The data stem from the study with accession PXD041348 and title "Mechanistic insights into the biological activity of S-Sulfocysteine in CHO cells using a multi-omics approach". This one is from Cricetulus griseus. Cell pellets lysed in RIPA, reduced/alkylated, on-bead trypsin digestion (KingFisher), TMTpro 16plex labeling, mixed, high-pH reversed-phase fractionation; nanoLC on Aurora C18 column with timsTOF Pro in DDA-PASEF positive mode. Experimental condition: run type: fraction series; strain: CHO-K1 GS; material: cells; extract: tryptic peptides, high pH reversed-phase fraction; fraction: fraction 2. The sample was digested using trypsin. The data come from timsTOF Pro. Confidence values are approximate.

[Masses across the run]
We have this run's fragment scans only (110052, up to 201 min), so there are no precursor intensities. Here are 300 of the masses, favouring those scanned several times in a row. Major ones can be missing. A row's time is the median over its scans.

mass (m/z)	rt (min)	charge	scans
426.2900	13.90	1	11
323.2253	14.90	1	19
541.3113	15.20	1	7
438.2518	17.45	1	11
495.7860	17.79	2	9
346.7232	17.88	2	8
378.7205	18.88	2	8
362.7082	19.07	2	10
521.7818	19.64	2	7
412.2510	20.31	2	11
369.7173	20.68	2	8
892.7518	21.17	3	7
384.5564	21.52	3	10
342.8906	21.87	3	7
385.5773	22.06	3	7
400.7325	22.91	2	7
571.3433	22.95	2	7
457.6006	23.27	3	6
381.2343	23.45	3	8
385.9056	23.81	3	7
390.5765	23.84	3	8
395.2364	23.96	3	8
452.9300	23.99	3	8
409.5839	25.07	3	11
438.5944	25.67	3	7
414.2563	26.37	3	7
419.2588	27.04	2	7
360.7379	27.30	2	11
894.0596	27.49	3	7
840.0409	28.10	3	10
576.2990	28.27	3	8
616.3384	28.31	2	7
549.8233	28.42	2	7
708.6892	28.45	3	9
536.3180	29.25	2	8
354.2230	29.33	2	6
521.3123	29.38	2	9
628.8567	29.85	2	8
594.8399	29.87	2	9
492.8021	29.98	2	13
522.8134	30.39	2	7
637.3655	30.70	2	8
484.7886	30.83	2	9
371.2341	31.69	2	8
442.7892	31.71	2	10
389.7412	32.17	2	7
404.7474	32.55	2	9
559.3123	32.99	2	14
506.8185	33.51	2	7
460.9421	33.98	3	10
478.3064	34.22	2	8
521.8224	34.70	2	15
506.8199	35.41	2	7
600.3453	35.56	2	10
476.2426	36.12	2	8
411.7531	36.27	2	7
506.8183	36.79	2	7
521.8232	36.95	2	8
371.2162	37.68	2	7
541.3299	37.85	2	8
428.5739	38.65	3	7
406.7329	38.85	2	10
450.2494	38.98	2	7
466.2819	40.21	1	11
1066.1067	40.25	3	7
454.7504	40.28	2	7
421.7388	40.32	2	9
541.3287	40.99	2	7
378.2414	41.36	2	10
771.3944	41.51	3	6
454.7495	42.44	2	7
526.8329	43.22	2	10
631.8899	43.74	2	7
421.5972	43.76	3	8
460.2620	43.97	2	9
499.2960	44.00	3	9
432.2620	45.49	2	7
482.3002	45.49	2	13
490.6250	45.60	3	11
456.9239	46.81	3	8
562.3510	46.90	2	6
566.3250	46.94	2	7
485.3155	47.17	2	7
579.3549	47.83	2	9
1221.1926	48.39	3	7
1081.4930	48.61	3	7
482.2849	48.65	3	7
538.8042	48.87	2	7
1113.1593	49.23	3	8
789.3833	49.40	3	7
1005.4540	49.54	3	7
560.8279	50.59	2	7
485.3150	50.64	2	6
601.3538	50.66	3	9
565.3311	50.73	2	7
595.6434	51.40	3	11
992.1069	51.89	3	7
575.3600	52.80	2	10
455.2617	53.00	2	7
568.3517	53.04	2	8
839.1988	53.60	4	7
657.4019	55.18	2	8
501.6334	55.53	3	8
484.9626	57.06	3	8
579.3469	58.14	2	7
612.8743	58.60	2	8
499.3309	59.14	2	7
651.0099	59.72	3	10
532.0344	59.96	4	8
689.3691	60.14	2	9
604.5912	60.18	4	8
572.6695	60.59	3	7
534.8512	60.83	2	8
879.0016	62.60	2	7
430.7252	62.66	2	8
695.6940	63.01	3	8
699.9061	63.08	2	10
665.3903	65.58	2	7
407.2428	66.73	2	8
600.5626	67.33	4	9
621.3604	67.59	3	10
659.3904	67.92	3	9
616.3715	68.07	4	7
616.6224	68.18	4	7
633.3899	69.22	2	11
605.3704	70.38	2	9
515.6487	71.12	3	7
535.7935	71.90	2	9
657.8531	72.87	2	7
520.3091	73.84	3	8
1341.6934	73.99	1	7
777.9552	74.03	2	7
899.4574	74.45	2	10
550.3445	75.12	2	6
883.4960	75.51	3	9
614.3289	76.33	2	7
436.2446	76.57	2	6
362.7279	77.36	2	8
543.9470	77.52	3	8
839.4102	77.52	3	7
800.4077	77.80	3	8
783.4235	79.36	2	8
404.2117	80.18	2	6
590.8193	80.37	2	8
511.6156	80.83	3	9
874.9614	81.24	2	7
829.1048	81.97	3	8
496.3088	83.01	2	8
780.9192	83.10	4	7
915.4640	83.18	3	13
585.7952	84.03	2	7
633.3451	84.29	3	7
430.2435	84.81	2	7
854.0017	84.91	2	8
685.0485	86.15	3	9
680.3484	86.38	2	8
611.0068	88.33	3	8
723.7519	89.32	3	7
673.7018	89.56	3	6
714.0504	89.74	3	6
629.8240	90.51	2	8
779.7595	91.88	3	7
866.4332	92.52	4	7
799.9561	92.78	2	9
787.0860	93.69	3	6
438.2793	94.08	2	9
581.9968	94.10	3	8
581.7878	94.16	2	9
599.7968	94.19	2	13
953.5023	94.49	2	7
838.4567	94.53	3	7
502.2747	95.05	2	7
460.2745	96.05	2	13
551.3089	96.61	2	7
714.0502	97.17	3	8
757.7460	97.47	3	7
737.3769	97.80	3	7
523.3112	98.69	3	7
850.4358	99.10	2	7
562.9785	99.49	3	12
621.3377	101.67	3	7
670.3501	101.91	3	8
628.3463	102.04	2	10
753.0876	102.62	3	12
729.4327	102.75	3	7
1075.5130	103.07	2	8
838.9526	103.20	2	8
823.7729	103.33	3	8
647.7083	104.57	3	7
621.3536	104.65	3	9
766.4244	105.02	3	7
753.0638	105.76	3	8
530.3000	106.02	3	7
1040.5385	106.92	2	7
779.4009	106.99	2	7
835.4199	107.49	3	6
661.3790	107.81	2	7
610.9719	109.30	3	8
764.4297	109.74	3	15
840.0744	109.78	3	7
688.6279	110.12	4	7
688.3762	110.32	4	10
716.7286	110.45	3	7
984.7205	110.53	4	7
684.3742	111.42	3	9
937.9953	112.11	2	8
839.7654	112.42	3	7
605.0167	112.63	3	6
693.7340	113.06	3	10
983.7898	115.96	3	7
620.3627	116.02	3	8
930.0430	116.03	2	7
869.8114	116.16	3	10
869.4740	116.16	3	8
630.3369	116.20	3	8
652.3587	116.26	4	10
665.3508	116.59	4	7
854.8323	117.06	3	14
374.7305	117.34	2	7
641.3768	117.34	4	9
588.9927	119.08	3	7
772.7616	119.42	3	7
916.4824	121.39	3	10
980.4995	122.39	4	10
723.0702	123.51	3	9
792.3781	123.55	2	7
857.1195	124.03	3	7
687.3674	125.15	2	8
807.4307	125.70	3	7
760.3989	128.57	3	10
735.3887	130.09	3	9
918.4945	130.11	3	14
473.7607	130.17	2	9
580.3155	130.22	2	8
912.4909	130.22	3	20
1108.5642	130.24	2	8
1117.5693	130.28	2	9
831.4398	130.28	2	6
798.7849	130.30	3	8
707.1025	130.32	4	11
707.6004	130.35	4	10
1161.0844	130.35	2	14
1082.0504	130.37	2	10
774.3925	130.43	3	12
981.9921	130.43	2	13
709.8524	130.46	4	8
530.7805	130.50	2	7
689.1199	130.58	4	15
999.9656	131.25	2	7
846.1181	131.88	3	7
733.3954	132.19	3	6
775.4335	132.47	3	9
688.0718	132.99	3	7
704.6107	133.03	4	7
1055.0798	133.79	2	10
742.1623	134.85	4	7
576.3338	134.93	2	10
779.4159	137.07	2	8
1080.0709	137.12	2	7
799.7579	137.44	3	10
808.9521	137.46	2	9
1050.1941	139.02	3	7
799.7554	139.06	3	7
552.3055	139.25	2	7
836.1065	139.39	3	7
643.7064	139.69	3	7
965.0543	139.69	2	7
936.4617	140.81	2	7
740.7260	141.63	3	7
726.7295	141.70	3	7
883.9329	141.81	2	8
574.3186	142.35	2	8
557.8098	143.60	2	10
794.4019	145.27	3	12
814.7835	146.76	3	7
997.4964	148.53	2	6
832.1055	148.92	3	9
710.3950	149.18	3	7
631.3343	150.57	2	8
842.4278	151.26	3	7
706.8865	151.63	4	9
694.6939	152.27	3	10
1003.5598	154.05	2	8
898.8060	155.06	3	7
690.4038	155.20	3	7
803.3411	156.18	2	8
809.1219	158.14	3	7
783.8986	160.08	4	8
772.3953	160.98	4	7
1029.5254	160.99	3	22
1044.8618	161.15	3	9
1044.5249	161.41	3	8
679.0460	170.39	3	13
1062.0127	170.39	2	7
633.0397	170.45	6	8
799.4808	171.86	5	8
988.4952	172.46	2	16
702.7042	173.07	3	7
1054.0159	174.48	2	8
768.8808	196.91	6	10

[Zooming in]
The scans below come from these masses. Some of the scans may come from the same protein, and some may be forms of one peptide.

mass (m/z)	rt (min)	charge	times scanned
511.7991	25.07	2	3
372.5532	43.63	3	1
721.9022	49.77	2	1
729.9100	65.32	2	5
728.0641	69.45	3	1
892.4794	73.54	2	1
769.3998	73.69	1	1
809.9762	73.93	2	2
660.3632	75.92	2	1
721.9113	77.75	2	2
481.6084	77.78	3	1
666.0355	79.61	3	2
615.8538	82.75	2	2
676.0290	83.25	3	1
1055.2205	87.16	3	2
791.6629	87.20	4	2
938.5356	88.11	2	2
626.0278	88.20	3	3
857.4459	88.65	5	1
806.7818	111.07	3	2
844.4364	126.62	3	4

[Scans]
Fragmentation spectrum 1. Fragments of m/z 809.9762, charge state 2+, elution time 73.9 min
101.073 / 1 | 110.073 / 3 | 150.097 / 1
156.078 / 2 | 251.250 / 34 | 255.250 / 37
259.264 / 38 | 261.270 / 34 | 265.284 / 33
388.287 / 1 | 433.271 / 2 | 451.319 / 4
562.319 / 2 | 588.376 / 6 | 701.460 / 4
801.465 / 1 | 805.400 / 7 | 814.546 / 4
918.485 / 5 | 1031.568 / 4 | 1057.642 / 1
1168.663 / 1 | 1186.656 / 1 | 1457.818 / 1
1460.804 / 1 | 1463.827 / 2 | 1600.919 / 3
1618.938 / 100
Top candidate: [+304.2071]-QEQDLLHK[+304.2071]
Est. probability: 90%
Close rivals: none found
Source protein: Myb-binding protein 1A isoform X3 (Mybbp1a, A0A9J7GDD4)
Peak identities: y1 451.319 | y2 588.376 | y3 701.460 | y4 814.546 | y6 1057.642 | y7 1186.656 | b1 433.271 | b2 562.319 | b4 805.400 | b5 918.485 | b6 1031.568 | y7-H2O 1168.663 | precursor-NH3++ 801.465 | precursor 1618.938 | imm. H 110.073

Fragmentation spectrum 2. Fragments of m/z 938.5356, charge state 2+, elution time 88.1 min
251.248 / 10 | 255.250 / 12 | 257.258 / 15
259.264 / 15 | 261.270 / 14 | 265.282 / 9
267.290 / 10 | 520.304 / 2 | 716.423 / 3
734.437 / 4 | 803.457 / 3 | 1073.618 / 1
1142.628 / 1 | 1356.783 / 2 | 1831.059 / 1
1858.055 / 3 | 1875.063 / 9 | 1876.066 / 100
Top candidate: [+304.2071]-GGTPVSPIEPEGK[+304.2071]
Est. probability: 90%
Close rivals: none found
Source protein: Myb-binding protein 1A isoform X3 (Mybbp1a, A0A9J7GDD4)
Peak identities: y4 734.437 | y7 1073.618 | y10 1356.783 | b3 520.304 | b5 716.423 | b6 803.457 | b9 1142.628 | precursor 1876.066

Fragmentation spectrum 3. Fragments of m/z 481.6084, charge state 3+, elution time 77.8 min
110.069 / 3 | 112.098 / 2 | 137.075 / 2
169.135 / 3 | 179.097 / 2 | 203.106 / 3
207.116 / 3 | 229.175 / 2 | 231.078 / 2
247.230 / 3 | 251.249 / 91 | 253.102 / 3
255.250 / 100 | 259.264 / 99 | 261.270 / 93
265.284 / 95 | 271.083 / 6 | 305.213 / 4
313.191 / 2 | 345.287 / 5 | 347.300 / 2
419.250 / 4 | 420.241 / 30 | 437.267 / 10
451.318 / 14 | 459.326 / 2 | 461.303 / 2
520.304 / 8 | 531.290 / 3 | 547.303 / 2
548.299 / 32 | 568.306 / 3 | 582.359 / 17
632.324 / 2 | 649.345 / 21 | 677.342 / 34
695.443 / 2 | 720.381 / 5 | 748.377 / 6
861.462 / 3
Top candidate: [+304.2071]-DQEALMK[+304.2071]
Est. probability: 99%
Close rivals: none found
Source protein: Myb-binding protein 1A isoform X3 (Mybbp1a, A0A9J7GDD4)
Peak identities: y1 451.318 | y2 582.359 | y3 695.443 | b1 420.241 | b2 548.299 | b3 677.342 | b4 748.377 | b5 861.462 | a2 520.304 | a3 649.345 | a4 720.381 | tag ion 305.213

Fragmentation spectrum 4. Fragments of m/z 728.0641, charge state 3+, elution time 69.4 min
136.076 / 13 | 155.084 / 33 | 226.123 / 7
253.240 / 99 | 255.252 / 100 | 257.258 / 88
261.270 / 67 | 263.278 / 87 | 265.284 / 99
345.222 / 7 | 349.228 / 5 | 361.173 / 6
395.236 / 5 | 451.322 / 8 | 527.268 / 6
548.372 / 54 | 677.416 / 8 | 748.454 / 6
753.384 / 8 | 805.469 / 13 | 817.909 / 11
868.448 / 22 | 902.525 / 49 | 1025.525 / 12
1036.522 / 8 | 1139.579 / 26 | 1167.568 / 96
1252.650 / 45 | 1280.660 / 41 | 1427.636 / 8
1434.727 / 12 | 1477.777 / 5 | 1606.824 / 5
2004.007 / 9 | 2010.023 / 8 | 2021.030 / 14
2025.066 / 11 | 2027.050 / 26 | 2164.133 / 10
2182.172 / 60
Top candidate: [+304.2071]-RYEDGQNLPGAEPK[+304.2071]
Est. probability: 99%
Close rivals: none found
Source protein: Myb-binding protein 1A isoform X3 (Mybbp1a, A0A9J7GDD4)
Peak identities: y1 451.322 | y2 548.372 | y3 677.416 | y4 748.454 | y5 805.469 | y6 902.525 | b4 868.448 | b6++ 527.268 | b7 1167.568 | b8 1280.660 | b10 1434.727 | b11++ 753.384 | b12++ 817.909 | a7 1139.579 | precursor 2182.172 | imm. Y 136.076

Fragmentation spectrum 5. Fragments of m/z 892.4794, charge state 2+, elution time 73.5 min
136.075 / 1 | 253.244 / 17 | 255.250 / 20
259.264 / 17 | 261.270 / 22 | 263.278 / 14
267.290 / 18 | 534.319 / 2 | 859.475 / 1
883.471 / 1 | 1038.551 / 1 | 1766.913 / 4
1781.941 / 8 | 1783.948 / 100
Top candidate: [+304.2071]-QTPDLNEC[+57.0215]AK[+304.2071]
Est. probability: 85%
Close rivals: none found
Source protein: Myb-binding protein 1A isoform X3 (Mybbp1a, A0A9J7GDD4)
Peak identities: y6 1038.551 | b2 534.319 | b5 859.475 | precursor-H2O++ 883.471 | precursor 1783.948

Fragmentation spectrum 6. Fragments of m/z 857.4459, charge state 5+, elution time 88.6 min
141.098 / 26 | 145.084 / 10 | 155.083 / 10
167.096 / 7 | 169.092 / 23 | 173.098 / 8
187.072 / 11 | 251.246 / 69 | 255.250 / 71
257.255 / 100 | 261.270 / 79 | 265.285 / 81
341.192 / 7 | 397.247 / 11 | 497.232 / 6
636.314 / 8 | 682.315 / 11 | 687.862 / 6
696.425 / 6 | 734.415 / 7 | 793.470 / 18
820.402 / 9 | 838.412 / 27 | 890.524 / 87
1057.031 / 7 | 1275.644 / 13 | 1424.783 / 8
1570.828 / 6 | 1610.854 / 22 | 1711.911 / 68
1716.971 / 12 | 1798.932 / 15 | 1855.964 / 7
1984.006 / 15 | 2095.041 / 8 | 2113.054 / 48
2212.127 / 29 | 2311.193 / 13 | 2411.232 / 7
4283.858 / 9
Top candidate: [+304.2071]-SEDTTPGK[+304.2071]DATSGQEVVTAGATPAAAGEGQPPSTGK[+304.2071]
Est. probability: 90%
Close rivals: none found
Source protein: Myb-binding protein 1A isoform X3 (Mybbp1a, A0A9J7GDD4)
Peak identities: y4 696.425 | y5 793.470 | y5++ 397.247 | y6 890.524 | b3 636.314 | b5 838.412 | b8 1424.783 | b10 1610.854 | b11 1711.911 | b12 1798.932 | b13 1855.964 | b14 1984.006 | b15 2113.054 | b15++ 1057.031 | b16 2212.127 | b17 2311.193 | y23-NH3 2411.232 | b5-H2O 820.402 | b15-H2O 2095.041 | internal PG 155.083 | internal DA 187.072 | internal PAAAGE 497.232

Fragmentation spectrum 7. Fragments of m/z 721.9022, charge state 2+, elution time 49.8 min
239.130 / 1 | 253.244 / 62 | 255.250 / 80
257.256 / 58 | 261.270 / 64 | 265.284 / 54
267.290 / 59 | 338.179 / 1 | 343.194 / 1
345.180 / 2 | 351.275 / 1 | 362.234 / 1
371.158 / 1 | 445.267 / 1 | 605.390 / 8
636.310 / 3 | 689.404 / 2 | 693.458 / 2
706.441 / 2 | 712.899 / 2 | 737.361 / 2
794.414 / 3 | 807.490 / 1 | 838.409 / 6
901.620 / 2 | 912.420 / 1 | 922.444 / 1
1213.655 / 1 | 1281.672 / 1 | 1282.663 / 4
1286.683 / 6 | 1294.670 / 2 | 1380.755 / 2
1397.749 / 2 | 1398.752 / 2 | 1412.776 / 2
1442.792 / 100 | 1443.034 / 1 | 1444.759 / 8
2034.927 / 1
Top candidate: [+304.2071]-SEDTTPGK[+304.2071]
Est. probability: 90%
Close rivals: none found
Source protein: Myb-binding protein 1A isoform X3 (Mybbp1a, A0A9J7GDD4)
Peak identities: y3 605.390 | y4 706.441 | y5 807.490 | b3 636.310 | b4 737.361 | b5 838.409 | y4-NH3 689.404 | precursor-H2O++ 712.899 | precursor 1442.792

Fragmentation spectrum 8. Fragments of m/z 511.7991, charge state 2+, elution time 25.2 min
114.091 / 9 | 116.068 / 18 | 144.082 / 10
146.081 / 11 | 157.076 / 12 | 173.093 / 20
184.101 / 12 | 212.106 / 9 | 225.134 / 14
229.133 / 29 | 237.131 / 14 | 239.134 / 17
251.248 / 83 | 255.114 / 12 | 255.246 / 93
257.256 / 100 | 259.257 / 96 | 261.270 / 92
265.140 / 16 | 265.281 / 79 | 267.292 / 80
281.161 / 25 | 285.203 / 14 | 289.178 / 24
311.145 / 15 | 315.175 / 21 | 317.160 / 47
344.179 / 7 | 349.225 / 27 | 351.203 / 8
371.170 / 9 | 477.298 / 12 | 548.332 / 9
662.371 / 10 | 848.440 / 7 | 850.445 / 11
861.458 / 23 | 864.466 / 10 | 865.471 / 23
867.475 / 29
Top candidate: [+304.2071]-TAANSVR
Est. probability: 90%
Close rivals: none found
Source protein: Myb-binding protein 1A isoform X3 (Mybbp1a, A0A9J7GDD4)
Peak identities: b2 477.298 | b3 548.332 | b4 662.371 | y4-H2O++ 229.133 | y5-NH3++ 265.140

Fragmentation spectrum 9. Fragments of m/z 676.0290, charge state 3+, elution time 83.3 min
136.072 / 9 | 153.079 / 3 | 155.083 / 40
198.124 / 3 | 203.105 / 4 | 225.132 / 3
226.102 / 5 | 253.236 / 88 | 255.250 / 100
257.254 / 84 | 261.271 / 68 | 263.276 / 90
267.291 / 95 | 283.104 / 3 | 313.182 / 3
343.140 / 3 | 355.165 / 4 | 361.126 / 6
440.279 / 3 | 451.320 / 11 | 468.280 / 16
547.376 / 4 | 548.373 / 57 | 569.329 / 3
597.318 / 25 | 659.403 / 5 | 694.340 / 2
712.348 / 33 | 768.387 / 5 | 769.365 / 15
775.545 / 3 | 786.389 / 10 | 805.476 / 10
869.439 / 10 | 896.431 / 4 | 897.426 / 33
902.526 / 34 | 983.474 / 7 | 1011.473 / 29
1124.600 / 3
Compared with scan 4, the neutral mass is about 156.11 Da lighter. The peaks in common include that scan's y1, y2, y5 and y6. Moved by the same mass: scan 4's b4 to 712.348 (b3 here), b7 to 1011.473 (b6 here).
Top candidate: [+304.2071]-YEDGQNLPGAEPK[+304.2071]
Est. probability: 99%
Close rivals: none found
Source protein: Myb-binding protein 1A isoform X3 (Mybbp1a, A0A9J7GDD4)
Peak identities: y1 451.320 | y2 548.373 | y5 805.476 | y6 902.526 | b1 468.280 | b2 597.318 | b3 712.348 | b4 769.365 | b5 897.426 | b6 1011.473 | y3-H2O 659.403 | b3-H2O 694.340 | a1 440.279 | a2 569.329 | a6 983.474

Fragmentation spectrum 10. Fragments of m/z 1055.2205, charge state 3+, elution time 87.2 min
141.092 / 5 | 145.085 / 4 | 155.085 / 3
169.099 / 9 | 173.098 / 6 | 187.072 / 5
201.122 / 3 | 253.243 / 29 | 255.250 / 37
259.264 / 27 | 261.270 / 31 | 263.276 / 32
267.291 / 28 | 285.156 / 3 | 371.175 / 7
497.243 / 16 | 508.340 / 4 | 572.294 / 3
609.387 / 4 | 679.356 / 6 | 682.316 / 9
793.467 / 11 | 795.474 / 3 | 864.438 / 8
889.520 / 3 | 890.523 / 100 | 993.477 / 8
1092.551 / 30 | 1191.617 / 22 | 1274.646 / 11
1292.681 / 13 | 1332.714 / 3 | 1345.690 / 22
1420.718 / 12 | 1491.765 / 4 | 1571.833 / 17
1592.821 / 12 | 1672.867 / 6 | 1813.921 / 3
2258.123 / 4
Against scan 6, the neutral mass is about 1119.55 Da lighter. Shared peaks include that scan's y5 and y6. Shifted by that mass: that scan's b14 to 864.438 (b6 here), b16 to 1092.551 (b8 here), b17 to 1191.617 (b9 here).
Top candidate: [+304.2071]-DATSGQEVVTAGATPAAAGEGQPPSTGK[+304.2071]
Est. probability: 99%
Close rivals: none found
Source protein: Myb-binding protein 1A isoform X3 (Mybbp1a, A0A9J7GDD4)
Peak identities: y2 508.340 | y3 609.387 | y5 793.467 | y6 890.523 | y11 1332.714 | y14 1571.833 | y15 1672.867 | b4 679.356 | b6 864.438 | b7 993.477 | b8 1092.551 | b9 1191.617 | b12 1420.718 | b13 1491.765 | b14 1592.821 | b10-H2O 1274.646 | b11-H2O 1345.690 | b17-H2O 1813.921 | internal GE 187.072 | internal VT 201.122

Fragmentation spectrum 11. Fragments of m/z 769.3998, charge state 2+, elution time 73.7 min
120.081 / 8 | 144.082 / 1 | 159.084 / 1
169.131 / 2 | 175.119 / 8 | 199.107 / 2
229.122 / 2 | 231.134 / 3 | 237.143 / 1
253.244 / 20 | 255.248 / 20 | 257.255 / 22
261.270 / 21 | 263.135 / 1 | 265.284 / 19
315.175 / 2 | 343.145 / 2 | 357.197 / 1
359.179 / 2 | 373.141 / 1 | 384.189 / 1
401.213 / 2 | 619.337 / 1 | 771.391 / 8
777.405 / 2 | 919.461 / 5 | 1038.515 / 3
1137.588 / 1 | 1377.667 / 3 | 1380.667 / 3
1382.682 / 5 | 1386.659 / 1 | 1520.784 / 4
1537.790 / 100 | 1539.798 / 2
Top candidate: [+304.2071]-AQDASFNVPER
Est. probability: 90%
Close rivals: none found
Source protein: Myb-binding protein 1A isoform X3 (Mybbp1a, A0A9J7GDD4)
Peak identities: y1 175.119 | y3 401.213 | y8 919.461 | b3 619.337 | b5 777.405 | b7 1038.515 | b8 1137.588 | y3-NH3 384.189 | precursor 1537.790 | imm. F 120.081

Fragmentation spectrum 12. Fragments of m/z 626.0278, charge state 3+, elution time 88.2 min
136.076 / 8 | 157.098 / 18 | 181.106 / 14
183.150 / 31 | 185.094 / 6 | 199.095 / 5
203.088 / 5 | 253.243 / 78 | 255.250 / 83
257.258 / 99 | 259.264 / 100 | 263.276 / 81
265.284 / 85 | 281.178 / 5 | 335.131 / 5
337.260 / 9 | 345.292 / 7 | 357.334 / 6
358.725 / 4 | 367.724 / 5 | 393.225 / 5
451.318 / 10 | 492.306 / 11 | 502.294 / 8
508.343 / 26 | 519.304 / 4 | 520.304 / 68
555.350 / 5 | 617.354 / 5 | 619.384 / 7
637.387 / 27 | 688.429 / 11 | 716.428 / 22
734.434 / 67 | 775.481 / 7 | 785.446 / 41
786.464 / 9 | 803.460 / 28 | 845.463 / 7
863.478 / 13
The same neutral mass as scan 2, at another charge and at about the same time. Recurring here: scan 2's b3, b5, b6 and y4.
Top candidate: [+304.2071]-GGTPVSPIEPEGK[+304.2071]
Est. probability: 99%
Close rivals: none found
Source protein: Myb-binding protein 1A isoform X3 (Mybbp1a, A0A9J7GDD4)
Peak identities: y1 451.318 | y2 508.343 | y3 637.387 | y4 734.434 | y4++ 367.724 | y5 863.478 | b3 520.304 | b4 617.354 | b5 716.428 | b6 803.460 | y3-H2O 619.384 | y5-H2O 845.463 | b3-H2O 502.294 | b6-H2O 785.446 | a3 492.306 | a5 688.429

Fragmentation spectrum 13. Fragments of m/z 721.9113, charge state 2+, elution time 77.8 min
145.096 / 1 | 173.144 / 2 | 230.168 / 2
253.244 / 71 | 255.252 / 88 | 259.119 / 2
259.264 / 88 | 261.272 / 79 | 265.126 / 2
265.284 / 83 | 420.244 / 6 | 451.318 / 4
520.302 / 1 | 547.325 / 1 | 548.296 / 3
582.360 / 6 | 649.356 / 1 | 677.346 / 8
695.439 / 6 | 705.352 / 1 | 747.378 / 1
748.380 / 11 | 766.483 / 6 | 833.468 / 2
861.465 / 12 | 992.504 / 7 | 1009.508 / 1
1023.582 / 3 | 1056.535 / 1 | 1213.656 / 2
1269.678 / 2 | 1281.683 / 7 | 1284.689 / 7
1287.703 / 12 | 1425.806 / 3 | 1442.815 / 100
Same neutral mass as scan 3, at another charge and at about the same time. Shared peaks include that scan's b1, b2, b3, b4, b5, y1, y2 and y3.
Top candidate: [+304.2071]-DQEALMK[+304.2071]
Est. probability: 90%
Close rivals: none found
Source protein: Myb-binding protein 1A isoform X3 (Mybbp1a, A0A9J7GDD4)
Peak identities: y1 451.318 | y2 582.360 | y3 695.439 | y4 766.483 | y6 1023.582 | b1 420.244 | b2 548.296 | b3 677.346 | b4 748.380 | b5 861.465 | b6 992.504 | a2 520.302 | a3 649.356 | a5 833.468 | precursor 1442.815

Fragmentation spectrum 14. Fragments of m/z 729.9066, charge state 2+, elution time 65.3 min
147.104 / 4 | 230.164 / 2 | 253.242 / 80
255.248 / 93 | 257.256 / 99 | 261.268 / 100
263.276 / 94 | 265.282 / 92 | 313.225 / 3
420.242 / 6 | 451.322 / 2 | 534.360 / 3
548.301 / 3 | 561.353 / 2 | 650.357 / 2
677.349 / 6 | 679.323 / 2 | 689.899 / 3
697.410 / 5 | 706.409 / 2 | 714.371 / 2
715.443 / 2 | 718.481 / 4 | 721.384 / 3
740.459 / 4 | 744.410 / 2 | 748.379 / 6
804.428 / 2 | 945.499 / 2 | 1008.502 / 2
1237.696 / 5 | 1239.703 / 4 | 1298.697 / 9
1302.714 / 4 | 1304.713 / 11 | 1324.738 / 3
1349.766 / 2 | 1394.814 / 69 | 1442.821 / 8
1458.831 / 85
Compared with scan 13, the neutral mass is about 15.99 Da heavier. The peaks in common include that scan's b1, b2, b3, b4 and y1. Moved by the same mass: that scan's b6 to 1008.502.
Top candidate: [+304.2071]-DQEALM[+15.9949]K[+304.2071]
Est. probability: 90%
Close rivals: none found
Source protein: Myb-binding protein 1A isoform X3 (Mybbp1a, A0A9J7GDD4)
Peak identities: y1 451.322 | b1 420.242 | b2 548.301 | b3 677.349 | b4 748.379 | b6 1008.502 | y2-CH4SO 534.360 | y4-CH4SO 718.481

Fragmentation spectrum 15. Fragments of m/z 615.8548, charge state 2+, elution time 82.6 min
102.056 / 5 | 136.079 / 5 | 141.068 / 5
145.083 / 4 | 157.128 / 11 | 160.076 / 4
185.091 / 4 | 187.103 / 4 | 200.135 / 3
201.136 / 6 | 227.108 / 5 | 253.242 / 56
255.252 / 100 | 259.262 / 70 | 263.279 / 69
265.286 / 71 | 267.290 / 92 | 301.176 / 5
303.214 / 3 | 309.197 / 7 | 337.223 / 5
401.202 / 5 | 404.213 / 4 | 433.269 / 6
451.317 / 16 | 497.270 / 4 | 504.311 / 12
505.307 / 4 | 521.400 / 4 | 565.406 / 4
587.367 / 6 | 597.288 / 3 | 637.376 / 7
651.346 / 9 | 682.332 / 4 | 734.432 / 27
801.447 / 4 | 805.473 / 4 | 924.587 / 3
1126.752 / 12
Top candidate: [+42.0106]-AALQAPGEK[+304.2071]
Est. probability: 90%
Close rivals: none found
Source protein: UbiA prenyltransferase domain-containing protein 1 (Ubiad1, G3IEF0)
Peak identities: y1 451.317 | y3 637.376 | y4 734.432 | y5 805.473 | b2 185.091 | b5 497.270 | b7 651.346 | imm. E 102.056

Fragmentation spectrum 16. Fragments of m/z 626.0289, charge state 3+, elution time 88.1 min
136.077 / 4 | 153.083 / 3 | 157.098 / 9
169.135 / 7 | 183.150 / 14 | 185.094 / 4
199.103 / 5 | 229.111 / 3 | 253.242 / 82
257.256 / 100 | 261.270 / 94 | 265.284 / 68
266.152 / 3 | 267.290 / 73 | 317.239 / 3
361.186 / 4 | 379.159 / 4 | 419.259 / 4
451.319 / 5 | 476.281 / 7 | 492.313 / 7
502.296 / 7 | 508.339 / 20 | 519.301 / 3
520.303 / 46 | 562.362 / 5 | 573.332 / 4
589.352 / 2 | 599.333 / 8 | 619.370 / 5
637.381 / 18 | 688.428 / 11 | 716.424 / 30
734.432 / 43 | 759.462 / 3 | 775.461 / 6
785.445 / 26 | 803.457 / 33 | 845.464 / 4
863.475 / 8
Same precursor as scan 12 and at about the same time. The peaks in common include scan 12's b3, b5, b6, y1, y2, y3, y4 and y5.
Top candidate: [+304.2071]-GGTPVSPIEPEGK[+304.2071]
Est. probability: 99%
Close rivals: none found
Source protein: Myb-binding protein 1A isoform X3 (Mybbp1a, A0A9J7GDD4)
Peak identities: y1 451.319 | y2 508.339 | y3 637.381 | y4 734.432 | y5 863.475 | b2 419.259 | b3 520.303 | b5 716.424 | b6 803.457 | y3-H2O 619.370 | y5-H2O 845.464 | b3-H2O 502.296 | b6-H2O 785.445 | a3 492.313 | a5 688.428 | a6 775.461

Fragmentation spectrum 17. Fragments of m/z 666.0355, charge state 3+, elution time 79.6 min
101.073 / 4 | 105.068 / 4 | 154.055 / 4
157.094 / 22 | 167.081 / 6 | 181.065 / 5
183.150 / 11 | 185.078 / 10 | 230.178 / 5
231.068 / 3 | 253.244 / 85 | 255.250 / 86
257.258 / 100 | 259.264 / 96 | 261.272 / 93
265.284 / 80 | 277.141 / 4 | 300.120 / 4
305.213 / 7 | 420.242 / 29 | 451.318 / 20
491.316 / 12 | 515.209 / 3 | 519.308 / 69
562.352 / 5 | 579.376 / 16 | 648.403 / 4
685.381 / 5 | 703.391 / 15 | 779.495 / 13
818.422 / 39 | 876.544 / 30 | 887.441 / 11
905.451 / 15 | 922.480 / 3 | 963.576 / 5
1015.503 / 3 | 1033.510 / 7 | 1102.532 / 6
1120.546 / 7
Top candidate: [+304.2071]-DVPSDSQSPISQK[+304.2071]
Est. probability: 99%
Close rivals: none found
Source protein: Myb-binding protein 1A isoform X3 (Mybbp1a, A0A9J7GDD4)
Peak identities: y1 451.318 | y2 579.376 | y4 779.495 | y5 876.544 | y6 963.576 | b1 420.242 | b2 519.308 | b4 703.391 | b5 818.422 | b6 905.451 | b7 1033.510 | b8 1120.546 | y2-NH3 562.352 | y3-H2O 648.403 | b4-H2O 685.381 | b6-H2O 887.441 | b7-H2O 1015.503 | b8-H2O 1102.532 | a2 491.316 | internal PSD 300.120 | internal PSDSQ 515.209 | tag ion 305.213

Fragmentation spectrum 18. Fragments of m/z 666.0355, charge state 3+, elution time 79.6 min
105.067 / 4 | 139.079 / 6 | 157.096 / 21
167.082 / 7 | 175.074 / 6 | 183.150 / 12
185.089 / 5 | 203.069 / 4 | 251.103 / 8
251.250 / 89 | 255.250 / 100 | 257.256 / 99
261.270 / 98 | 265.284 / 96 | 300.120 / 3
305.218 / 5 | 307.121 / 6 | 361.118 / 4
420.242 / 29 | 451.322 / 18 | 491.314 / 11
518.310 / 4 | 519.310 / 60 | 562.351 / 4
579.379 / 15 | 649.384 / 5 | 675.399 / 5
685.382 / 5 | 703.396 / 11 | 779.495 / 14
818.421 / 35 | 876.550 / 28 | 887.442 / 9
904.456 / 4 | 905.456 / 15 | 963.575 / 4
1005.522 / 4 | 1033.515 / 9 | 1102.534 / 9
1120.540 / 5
The same precursor as scan 17 and at about the same time. The peaks in common include scan 17's b6, b7, b8, y1, y2, y4, y5 and y6.
Top candidate: [+304.2071]-DVPSDSQSPISQK[+304.2071]
Est. probability: 99%
Close rivals: none found
Source protein: Myb-binding protein 1A isoform X3 (Mybbp1a, A0A9J7GDD4)
Peak identities: y1 451.322 | y2 579.379 | y4 779.495 | y5 876.550 | y6 963.575 | b1 420.242 | b2 519.310 | b4 703.396 | b5 818.421 | b6 905.456 | b7 1033.515 | b8 1120.540 | y2-NH3 562.351 | y3-NH3 649.384 | b4-H2O 685.382 | b6-H2O 887.442 | b8-H2O 1102.534 | a2 491.314 | a4 675.399 | a7 1005.522 | internal PSD 300.120

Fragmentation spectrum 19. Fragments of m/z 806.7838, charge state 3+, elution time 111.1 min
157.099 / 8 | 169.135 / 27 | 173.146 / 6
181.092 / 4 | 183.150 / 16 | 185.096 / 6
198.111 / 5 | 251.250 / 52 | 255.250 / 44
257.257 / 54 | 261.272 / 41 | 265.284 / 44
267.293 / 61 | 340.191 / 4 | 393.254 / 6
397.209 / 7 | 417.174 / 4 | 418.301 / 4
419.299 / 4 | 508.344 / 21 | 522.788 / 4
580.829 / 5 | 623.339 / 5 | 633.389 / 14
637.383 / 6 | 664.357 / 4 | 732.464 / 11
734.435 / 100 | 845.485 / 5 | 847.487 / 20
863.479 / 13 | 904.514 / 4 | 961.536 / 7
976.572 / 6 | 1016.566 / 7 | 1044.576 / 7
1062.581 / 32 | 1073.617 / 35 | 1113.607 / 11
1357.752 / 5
Relative to scan 16, the neutral mass is about 542.26 Da heavier. The peaks in common include scan 16's y2, y3, y4 and y5. Shifted by that mass: scan 16's b2 to 961.536 (b7 here), b3 to 1062.581 (b8 here).
Top candidate: [+304.2071]-LSQVN[+0.9840]GGTPVSPIEPEGK[+304.2071]
Est. probability: 99%
Close rivals: none found
Source protein: Myb-binding protein 1A isoform X3 (Mybbp1a, A0A9J7GDD4)
Peak identities: y2 508.344 | y3 637.383 | y4 734.435 | y5 863.479 | y6 976.572 | y7 1073.617 | y8++ 580.829 | b1 418.301 | b3 633.389 | b4 732.464 | b5 847.487 | b6 904.514 | b7 961.536 | b8 1062.581 | y5-H2O 845.485 | b8-H2O 1044.576 | internal PIE 340.191 | internal PVSPIE 623.339

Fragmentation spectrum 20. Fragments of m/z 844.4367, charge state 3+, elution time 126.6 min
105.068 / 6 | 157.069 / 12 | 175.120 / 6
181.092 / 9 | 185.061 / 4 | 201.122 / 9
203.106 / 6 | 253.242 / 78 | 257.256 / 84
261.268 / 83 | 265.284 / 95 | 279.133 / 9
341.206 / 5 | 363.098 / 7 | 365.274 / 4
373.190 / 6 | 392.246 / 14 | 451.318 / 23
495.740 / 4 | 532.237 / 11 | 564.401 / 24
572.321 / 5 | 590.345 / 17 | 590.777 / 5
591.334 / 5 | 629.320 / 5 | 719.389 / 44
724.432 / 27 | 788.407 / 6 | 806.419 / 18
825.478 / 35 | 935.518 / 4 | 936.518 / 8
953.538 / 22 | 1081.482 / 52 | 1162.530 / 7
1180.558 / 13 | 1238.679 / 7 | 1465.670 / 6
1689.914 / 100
Top candidate: [+304.2071]-SPTESC[+57.0215]DVLGDIQTC[+57.0215]IK[+304.2071]
Est. probability: 99%
Close rivals: none found
Source protein: Myb-binding protein 1A isoform X3 (Mybbp1a, A0A9J7GDD4)
Peak identities: y1 451.318 | y2 564.401 | y3 724.432 | y4 825.478 | y5 953.538 | y7++ 591.334 | y8 1238.679 | b1 392.246 | b3 590.345 | b4 719.389 | b5 806.419 | b7 1081.482 | b8 1180.558 | b11 1465.670 | y5-H2O 935.518 | y5-NH3 936.518 | b5-H2O 788.407 | b8-H2O 1162.530 | internal SC[+57.0215]D 363.098

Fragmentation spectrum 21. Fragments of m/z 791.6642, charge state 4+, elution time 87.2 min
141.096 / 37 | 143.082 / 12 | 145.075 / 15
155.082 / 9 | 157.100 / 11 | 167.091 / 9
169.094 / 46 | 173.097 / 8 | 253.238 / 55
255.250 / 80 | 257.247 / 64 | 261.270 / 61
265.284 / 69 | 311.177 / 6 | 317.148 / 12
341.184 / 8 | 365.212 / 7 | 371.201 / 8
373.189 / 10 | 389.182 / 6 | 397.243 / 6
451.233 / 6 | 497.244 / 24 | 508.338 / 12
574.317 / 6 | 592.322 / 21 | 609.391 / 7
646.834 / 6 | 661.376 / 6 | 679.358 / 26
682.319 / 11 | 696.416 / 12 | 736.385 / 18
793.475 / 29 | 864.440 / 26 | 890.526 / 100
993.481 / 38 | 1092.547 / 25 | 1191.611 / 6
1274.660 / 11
Same neutral mass as scan 10, at another charge and at about the same time. Shared peaks include scan 10's b6, b7, b8, b9, y2, y3, y5 and y6.
Top candidate: [+304.2071]-DATSGQEVVTAGATPAAAGEGQPPSTGK[+304.2071]
Est. probability: 90%
Close rivals: none found
Source protein: Myb-binding protein 1A isoform X3 (Mybbp1a, A0A9J7GDD4)
Peak identities: y2 508.338 | y3 609.391 | y4 696.416 | y5 793.475 | y5++ 397.243 | y6 890.526 | b3 592.322 | b4 679.358 | b5 736.385 | b6 864.440 | b7 993.481 | b8 1092.547 | b9 1191.611 | b3-H2O 574.317 | b10-H2O 1274.660 | internal ATSG 317.148 | internal ATPA 341.184

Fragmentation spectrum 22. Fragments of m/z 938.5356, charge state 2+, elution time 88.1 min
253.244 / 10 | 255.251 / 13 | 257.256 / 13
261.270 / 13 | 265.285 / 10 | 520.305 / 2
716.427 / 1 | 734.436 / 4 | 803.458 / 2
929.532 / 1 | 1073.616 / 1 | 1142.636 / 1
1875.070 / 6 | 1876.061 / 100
Same precursor as scan 2 and at about the same time. The peaks in common include that scan's b3, b5, b6, b9, y4 and y7.
Top candidate: [+304.2071]-GGTPVSPIEPEGK[+304.2071]
Est. probability: 90%
Close rivals: none found
Source protein: Myb-binding protein 1A isoform X3 (Mybbp1a, A0A9J7GDD4)
Peak identities: y4 734.436 | y7 1073.616 | b3 520.305 | b5 716.427 | b6 803.458 | b9 1142.636 | precursor-H2O++ 929.532 | precursor 1876.061

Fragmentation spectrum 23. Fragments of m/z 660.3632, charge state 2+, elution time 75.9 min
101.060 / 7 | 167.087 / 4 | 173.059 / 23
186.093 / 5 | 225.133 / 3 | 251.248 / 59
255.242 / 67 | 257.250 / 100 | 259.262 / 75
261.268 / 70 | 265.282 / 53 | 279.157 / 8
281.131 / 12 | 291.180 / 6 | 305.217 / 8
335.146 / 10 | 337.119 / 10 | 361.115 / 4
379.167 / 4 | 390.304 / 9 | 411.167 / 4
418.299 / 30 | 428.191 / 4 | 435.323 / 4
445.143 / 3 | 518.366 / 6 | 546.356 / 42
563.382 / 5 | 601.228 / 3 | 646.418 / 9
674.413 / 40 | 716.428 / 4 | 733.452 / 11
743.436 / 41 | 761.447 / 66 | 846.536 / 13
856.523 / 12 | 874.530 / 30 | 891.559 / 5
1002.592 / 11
Top candidate: [+304.2071]-LQQSLQQGN
Est. probability: 99%
Close rivals: none found
Source protein: Myb-binding protein 1A isoform X3 (Mybbp1a, A0A9J7GDD4)
Peak identities: b1 418.299 | b2 546.356 | b3 674.413 | b4 761.447 | b5 874.530 | b6 1002.592 | y4-H2O 428.191 | b4-H2O 743.436 | b5-H2O 856.523 | a1 390.304 | a2 518.366 | a3 646.418 | a4 733.452 | a5 846.536

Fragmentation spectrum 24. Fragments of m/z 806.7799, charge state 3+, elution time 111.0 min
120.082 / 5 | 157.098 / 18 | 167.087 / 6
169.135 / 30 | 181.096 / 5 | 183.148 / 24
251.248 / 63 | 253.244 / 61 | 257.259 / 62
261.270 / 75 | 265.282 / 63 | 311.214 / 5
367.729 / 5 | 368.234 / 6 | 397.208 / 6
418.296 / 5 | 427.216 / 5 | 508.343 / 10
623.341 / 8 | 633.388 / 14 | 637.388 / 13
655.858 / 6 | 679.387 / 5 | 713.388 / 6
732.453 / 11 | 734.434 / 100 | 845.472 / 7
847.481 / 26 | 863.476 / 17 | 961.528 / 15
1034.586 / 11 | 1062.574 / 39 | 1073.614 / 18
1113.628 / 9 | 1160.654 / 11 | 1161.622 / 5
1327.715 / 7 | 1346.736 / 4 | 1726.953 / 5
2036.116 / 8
Same precursor as scan 19 and at about the same time. The peaks in common include that scan's b5, b7, b8, y2, y3, y4, y5 and y7.
Top candidate: [+304.2071]-LSQVN[+0.9840]GGTPVSPIEPEGK[+304.2071]
Est. probability: 99%
Close rivals: none found
Source protein: Myb-binding protein 1A isoform X3 (Mybbp1a, A0A9J7GDD4)
Peak identities: y2 508.343 | y3 637.388 | y4 734.434 | y5 863.476 | y7 1073.614 | y8 1160.654 | b1 418.296 | b3 633.388 | b4 732.453 | b5 847.481 | b7 961.528 | b8 1062.574 | y5-H2O 845.472 | b11-H2O 1327.715 | internal SPIE 427.216 | internal PVSPIE 623.341

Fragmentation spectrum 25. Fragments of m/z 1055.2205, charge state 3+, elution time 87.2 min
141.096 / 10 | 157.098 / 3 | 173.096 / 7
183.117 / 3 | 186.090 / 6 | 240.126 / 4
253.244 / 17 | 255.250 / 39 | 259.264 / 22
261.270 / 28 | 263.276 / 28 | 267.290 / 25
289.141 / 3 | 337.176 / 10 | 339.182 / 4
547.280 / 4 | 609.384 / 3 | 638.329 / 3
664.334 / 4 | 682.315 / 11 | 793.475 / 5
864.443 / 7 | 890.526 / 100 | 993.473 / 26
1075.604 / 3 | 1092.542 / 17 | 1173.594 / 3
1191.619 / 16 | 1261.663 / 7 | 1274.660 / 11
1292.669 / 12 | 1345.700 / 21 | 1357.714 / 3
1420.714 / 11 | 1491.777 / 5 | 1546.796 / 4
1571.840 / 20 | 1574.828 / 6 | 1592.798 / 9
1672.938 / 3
The same precursor as scan 10 and at about the same time. The peaks in common include that scan's b9, b12, b13, b14, y3, y5, y6 and y14.
Top candidate: [+304.2071]-DATSGQEVVTAGATPAAAGEGQPPSTGK[+304.2071]
Est. probability: 90%
Close rivals: none found
Source protein: Myb-binding protein 1A isoform X3 (Mybbp1a, A0A9J7GDD4)
Peak identities: y3 609.384 | y5 793.475 | y6 890.526 | y8 1075.604 | y10 1261.663 | y14 1571.840 | b6 864.443 | b7 993.473 | b8 1092.542 | b9 1191.619 | b10 1292.669 | b12 1420.714 | b13 1491.777 | b14 1592.798 | b9-H2O 1173.594 | b10-H2O 1274.660 | b11-H2O 1345.700 | b14-H2O 1574.828

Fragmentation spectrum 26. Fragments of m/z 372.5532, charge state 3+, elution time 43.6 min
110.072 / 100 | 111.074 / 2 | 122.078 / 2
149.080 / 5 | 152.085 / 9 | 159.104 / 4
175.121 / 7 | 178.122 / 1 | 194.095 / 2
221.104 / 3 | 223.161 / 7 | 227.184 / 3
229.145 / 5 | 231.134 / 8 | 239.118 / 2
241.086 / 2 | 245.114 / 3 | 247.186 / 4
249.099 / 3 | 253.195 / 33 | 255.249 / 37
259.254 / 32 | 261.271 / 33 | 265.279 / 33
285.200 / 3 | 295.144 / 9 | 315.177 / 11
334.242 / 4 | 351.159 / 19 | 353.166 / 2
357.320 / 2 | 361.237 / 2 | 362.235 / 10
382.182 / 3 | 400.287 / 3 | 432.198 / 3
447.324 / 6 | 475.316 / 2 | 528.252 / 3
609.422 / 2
Top candidate: [+304.2071]-GLLEHSR
Est. probability: 90%
Close rivals: none found
Source protein: Myb-binding protein 1A isoform X3 (Mybbp1a, A0A9J7GDD4)
Peak identities: y1 175.121 | y4 528.252 | b1 362.235 | b2 475.316 | y3-NH3 382.182 | a1 334.242 | a2 447.324 | imm. H 110.072 | imm. H isotope 111.074

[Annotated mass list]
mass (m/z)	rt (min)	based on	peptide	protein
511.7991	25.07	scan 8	[+304.2071]-TAANSVR	Mybbp1a
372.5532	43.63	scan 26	[+304.2071]-GLLEHSR	Mybbp1a
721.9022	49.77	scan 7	[+304.2071]-SEDTTPGK[+304.2071]	Mybbp1a
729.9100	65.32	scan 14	[+304.2071]-DQEALM[+15.9949]K[+304.2071]	Mybbp1a
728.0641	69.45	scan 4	[+304.2071]-RYEDGQNLPGAEPK[+304.2071]	Mybbp1a
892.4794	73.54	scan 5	[+304.2071]-QTPDLNEC[+57.0215]AK[+304.2071]	Mybbp1a
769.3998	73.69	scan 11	[+304.2071]-AQDASFNVPER	Mybbp1a
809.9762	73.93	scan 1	[+304.2071]-QEQDLLHK[+304.2071]	Mybbp1a
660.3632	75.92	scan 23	[+304.2071]-LQQSLQQGN	Mybbp1a
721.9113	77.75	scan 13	[+304.2071]-DQEALMK[+304.2071]	Mybbp1a
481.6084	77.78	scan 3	[+304.2071]-DQEALMK[+304.2071]	Mybbp1a
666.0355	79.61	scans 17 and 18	[+304.2071]-DVPSDSQSPISQK[+304.2071]	Mybbp1a
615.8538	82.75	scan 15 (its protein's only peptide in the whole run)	[+42.0106]-AALQAPGEK[+304.2071]	Ubiad1 (rests on one peptide)
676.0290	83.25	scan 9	[+304.2071]-YEDGQNLPGAEPK[+304.2071]	Mybbp1a
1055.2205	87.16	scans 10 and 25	[+304.2071]-DATSGQEVVTAGATPAAAGEGQPPSTGK[+304.2071]	Mybbp1a
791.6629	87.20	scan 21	[+304.2071]-DATSGQEVVTAGATPAAAGEGQPPSTGK[+304.2071]	Mybbp1a
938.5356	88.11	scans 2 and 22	[+304.2071]-GGTPVSPIEPEGK[+304.2071]	Mybbp1a
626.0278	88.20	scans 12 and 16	[+304.2071]-GGTPVSPIEPEGK[+304.2071]	Mybbp1a
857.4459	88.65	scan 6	[+304.2071]-SEDTTPGK[+304.2071]DATSGQEVVTAGATPAAAGEGQPPSTGK[+304.2071]	Mybbp1a
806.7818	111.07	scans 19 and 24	[+304.2071]-LSQVN[+0.9840]GGTPVSPIEPEGK[+304.2071]	Mybbp1a
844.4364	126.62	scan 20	[+304.2071]-SPTESC[+57.0215]DVLGDIQTC[+57.0215]IK[+304.2071]	Mybbp1a

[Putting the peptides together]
- Scans 1, 2, 3, 4, 5, 6, 7, 8, 9, 10, 11, 12, 13, 14, 16, 17, 18, 19, 20, 21, 22, 23, 24, 25 and 26: 16 peptides of Myb-binding protein 1A isoform X3 (Mybbp1a, A0A9J7GDD4). These scans cover residues 25-31, 150-156, 252-258, 432-442, 529-538, 608-624, 868-875, 942-955, 1121-1129, 1162-1174, 1192-1227 and 1275-1292 of its 1347 residues.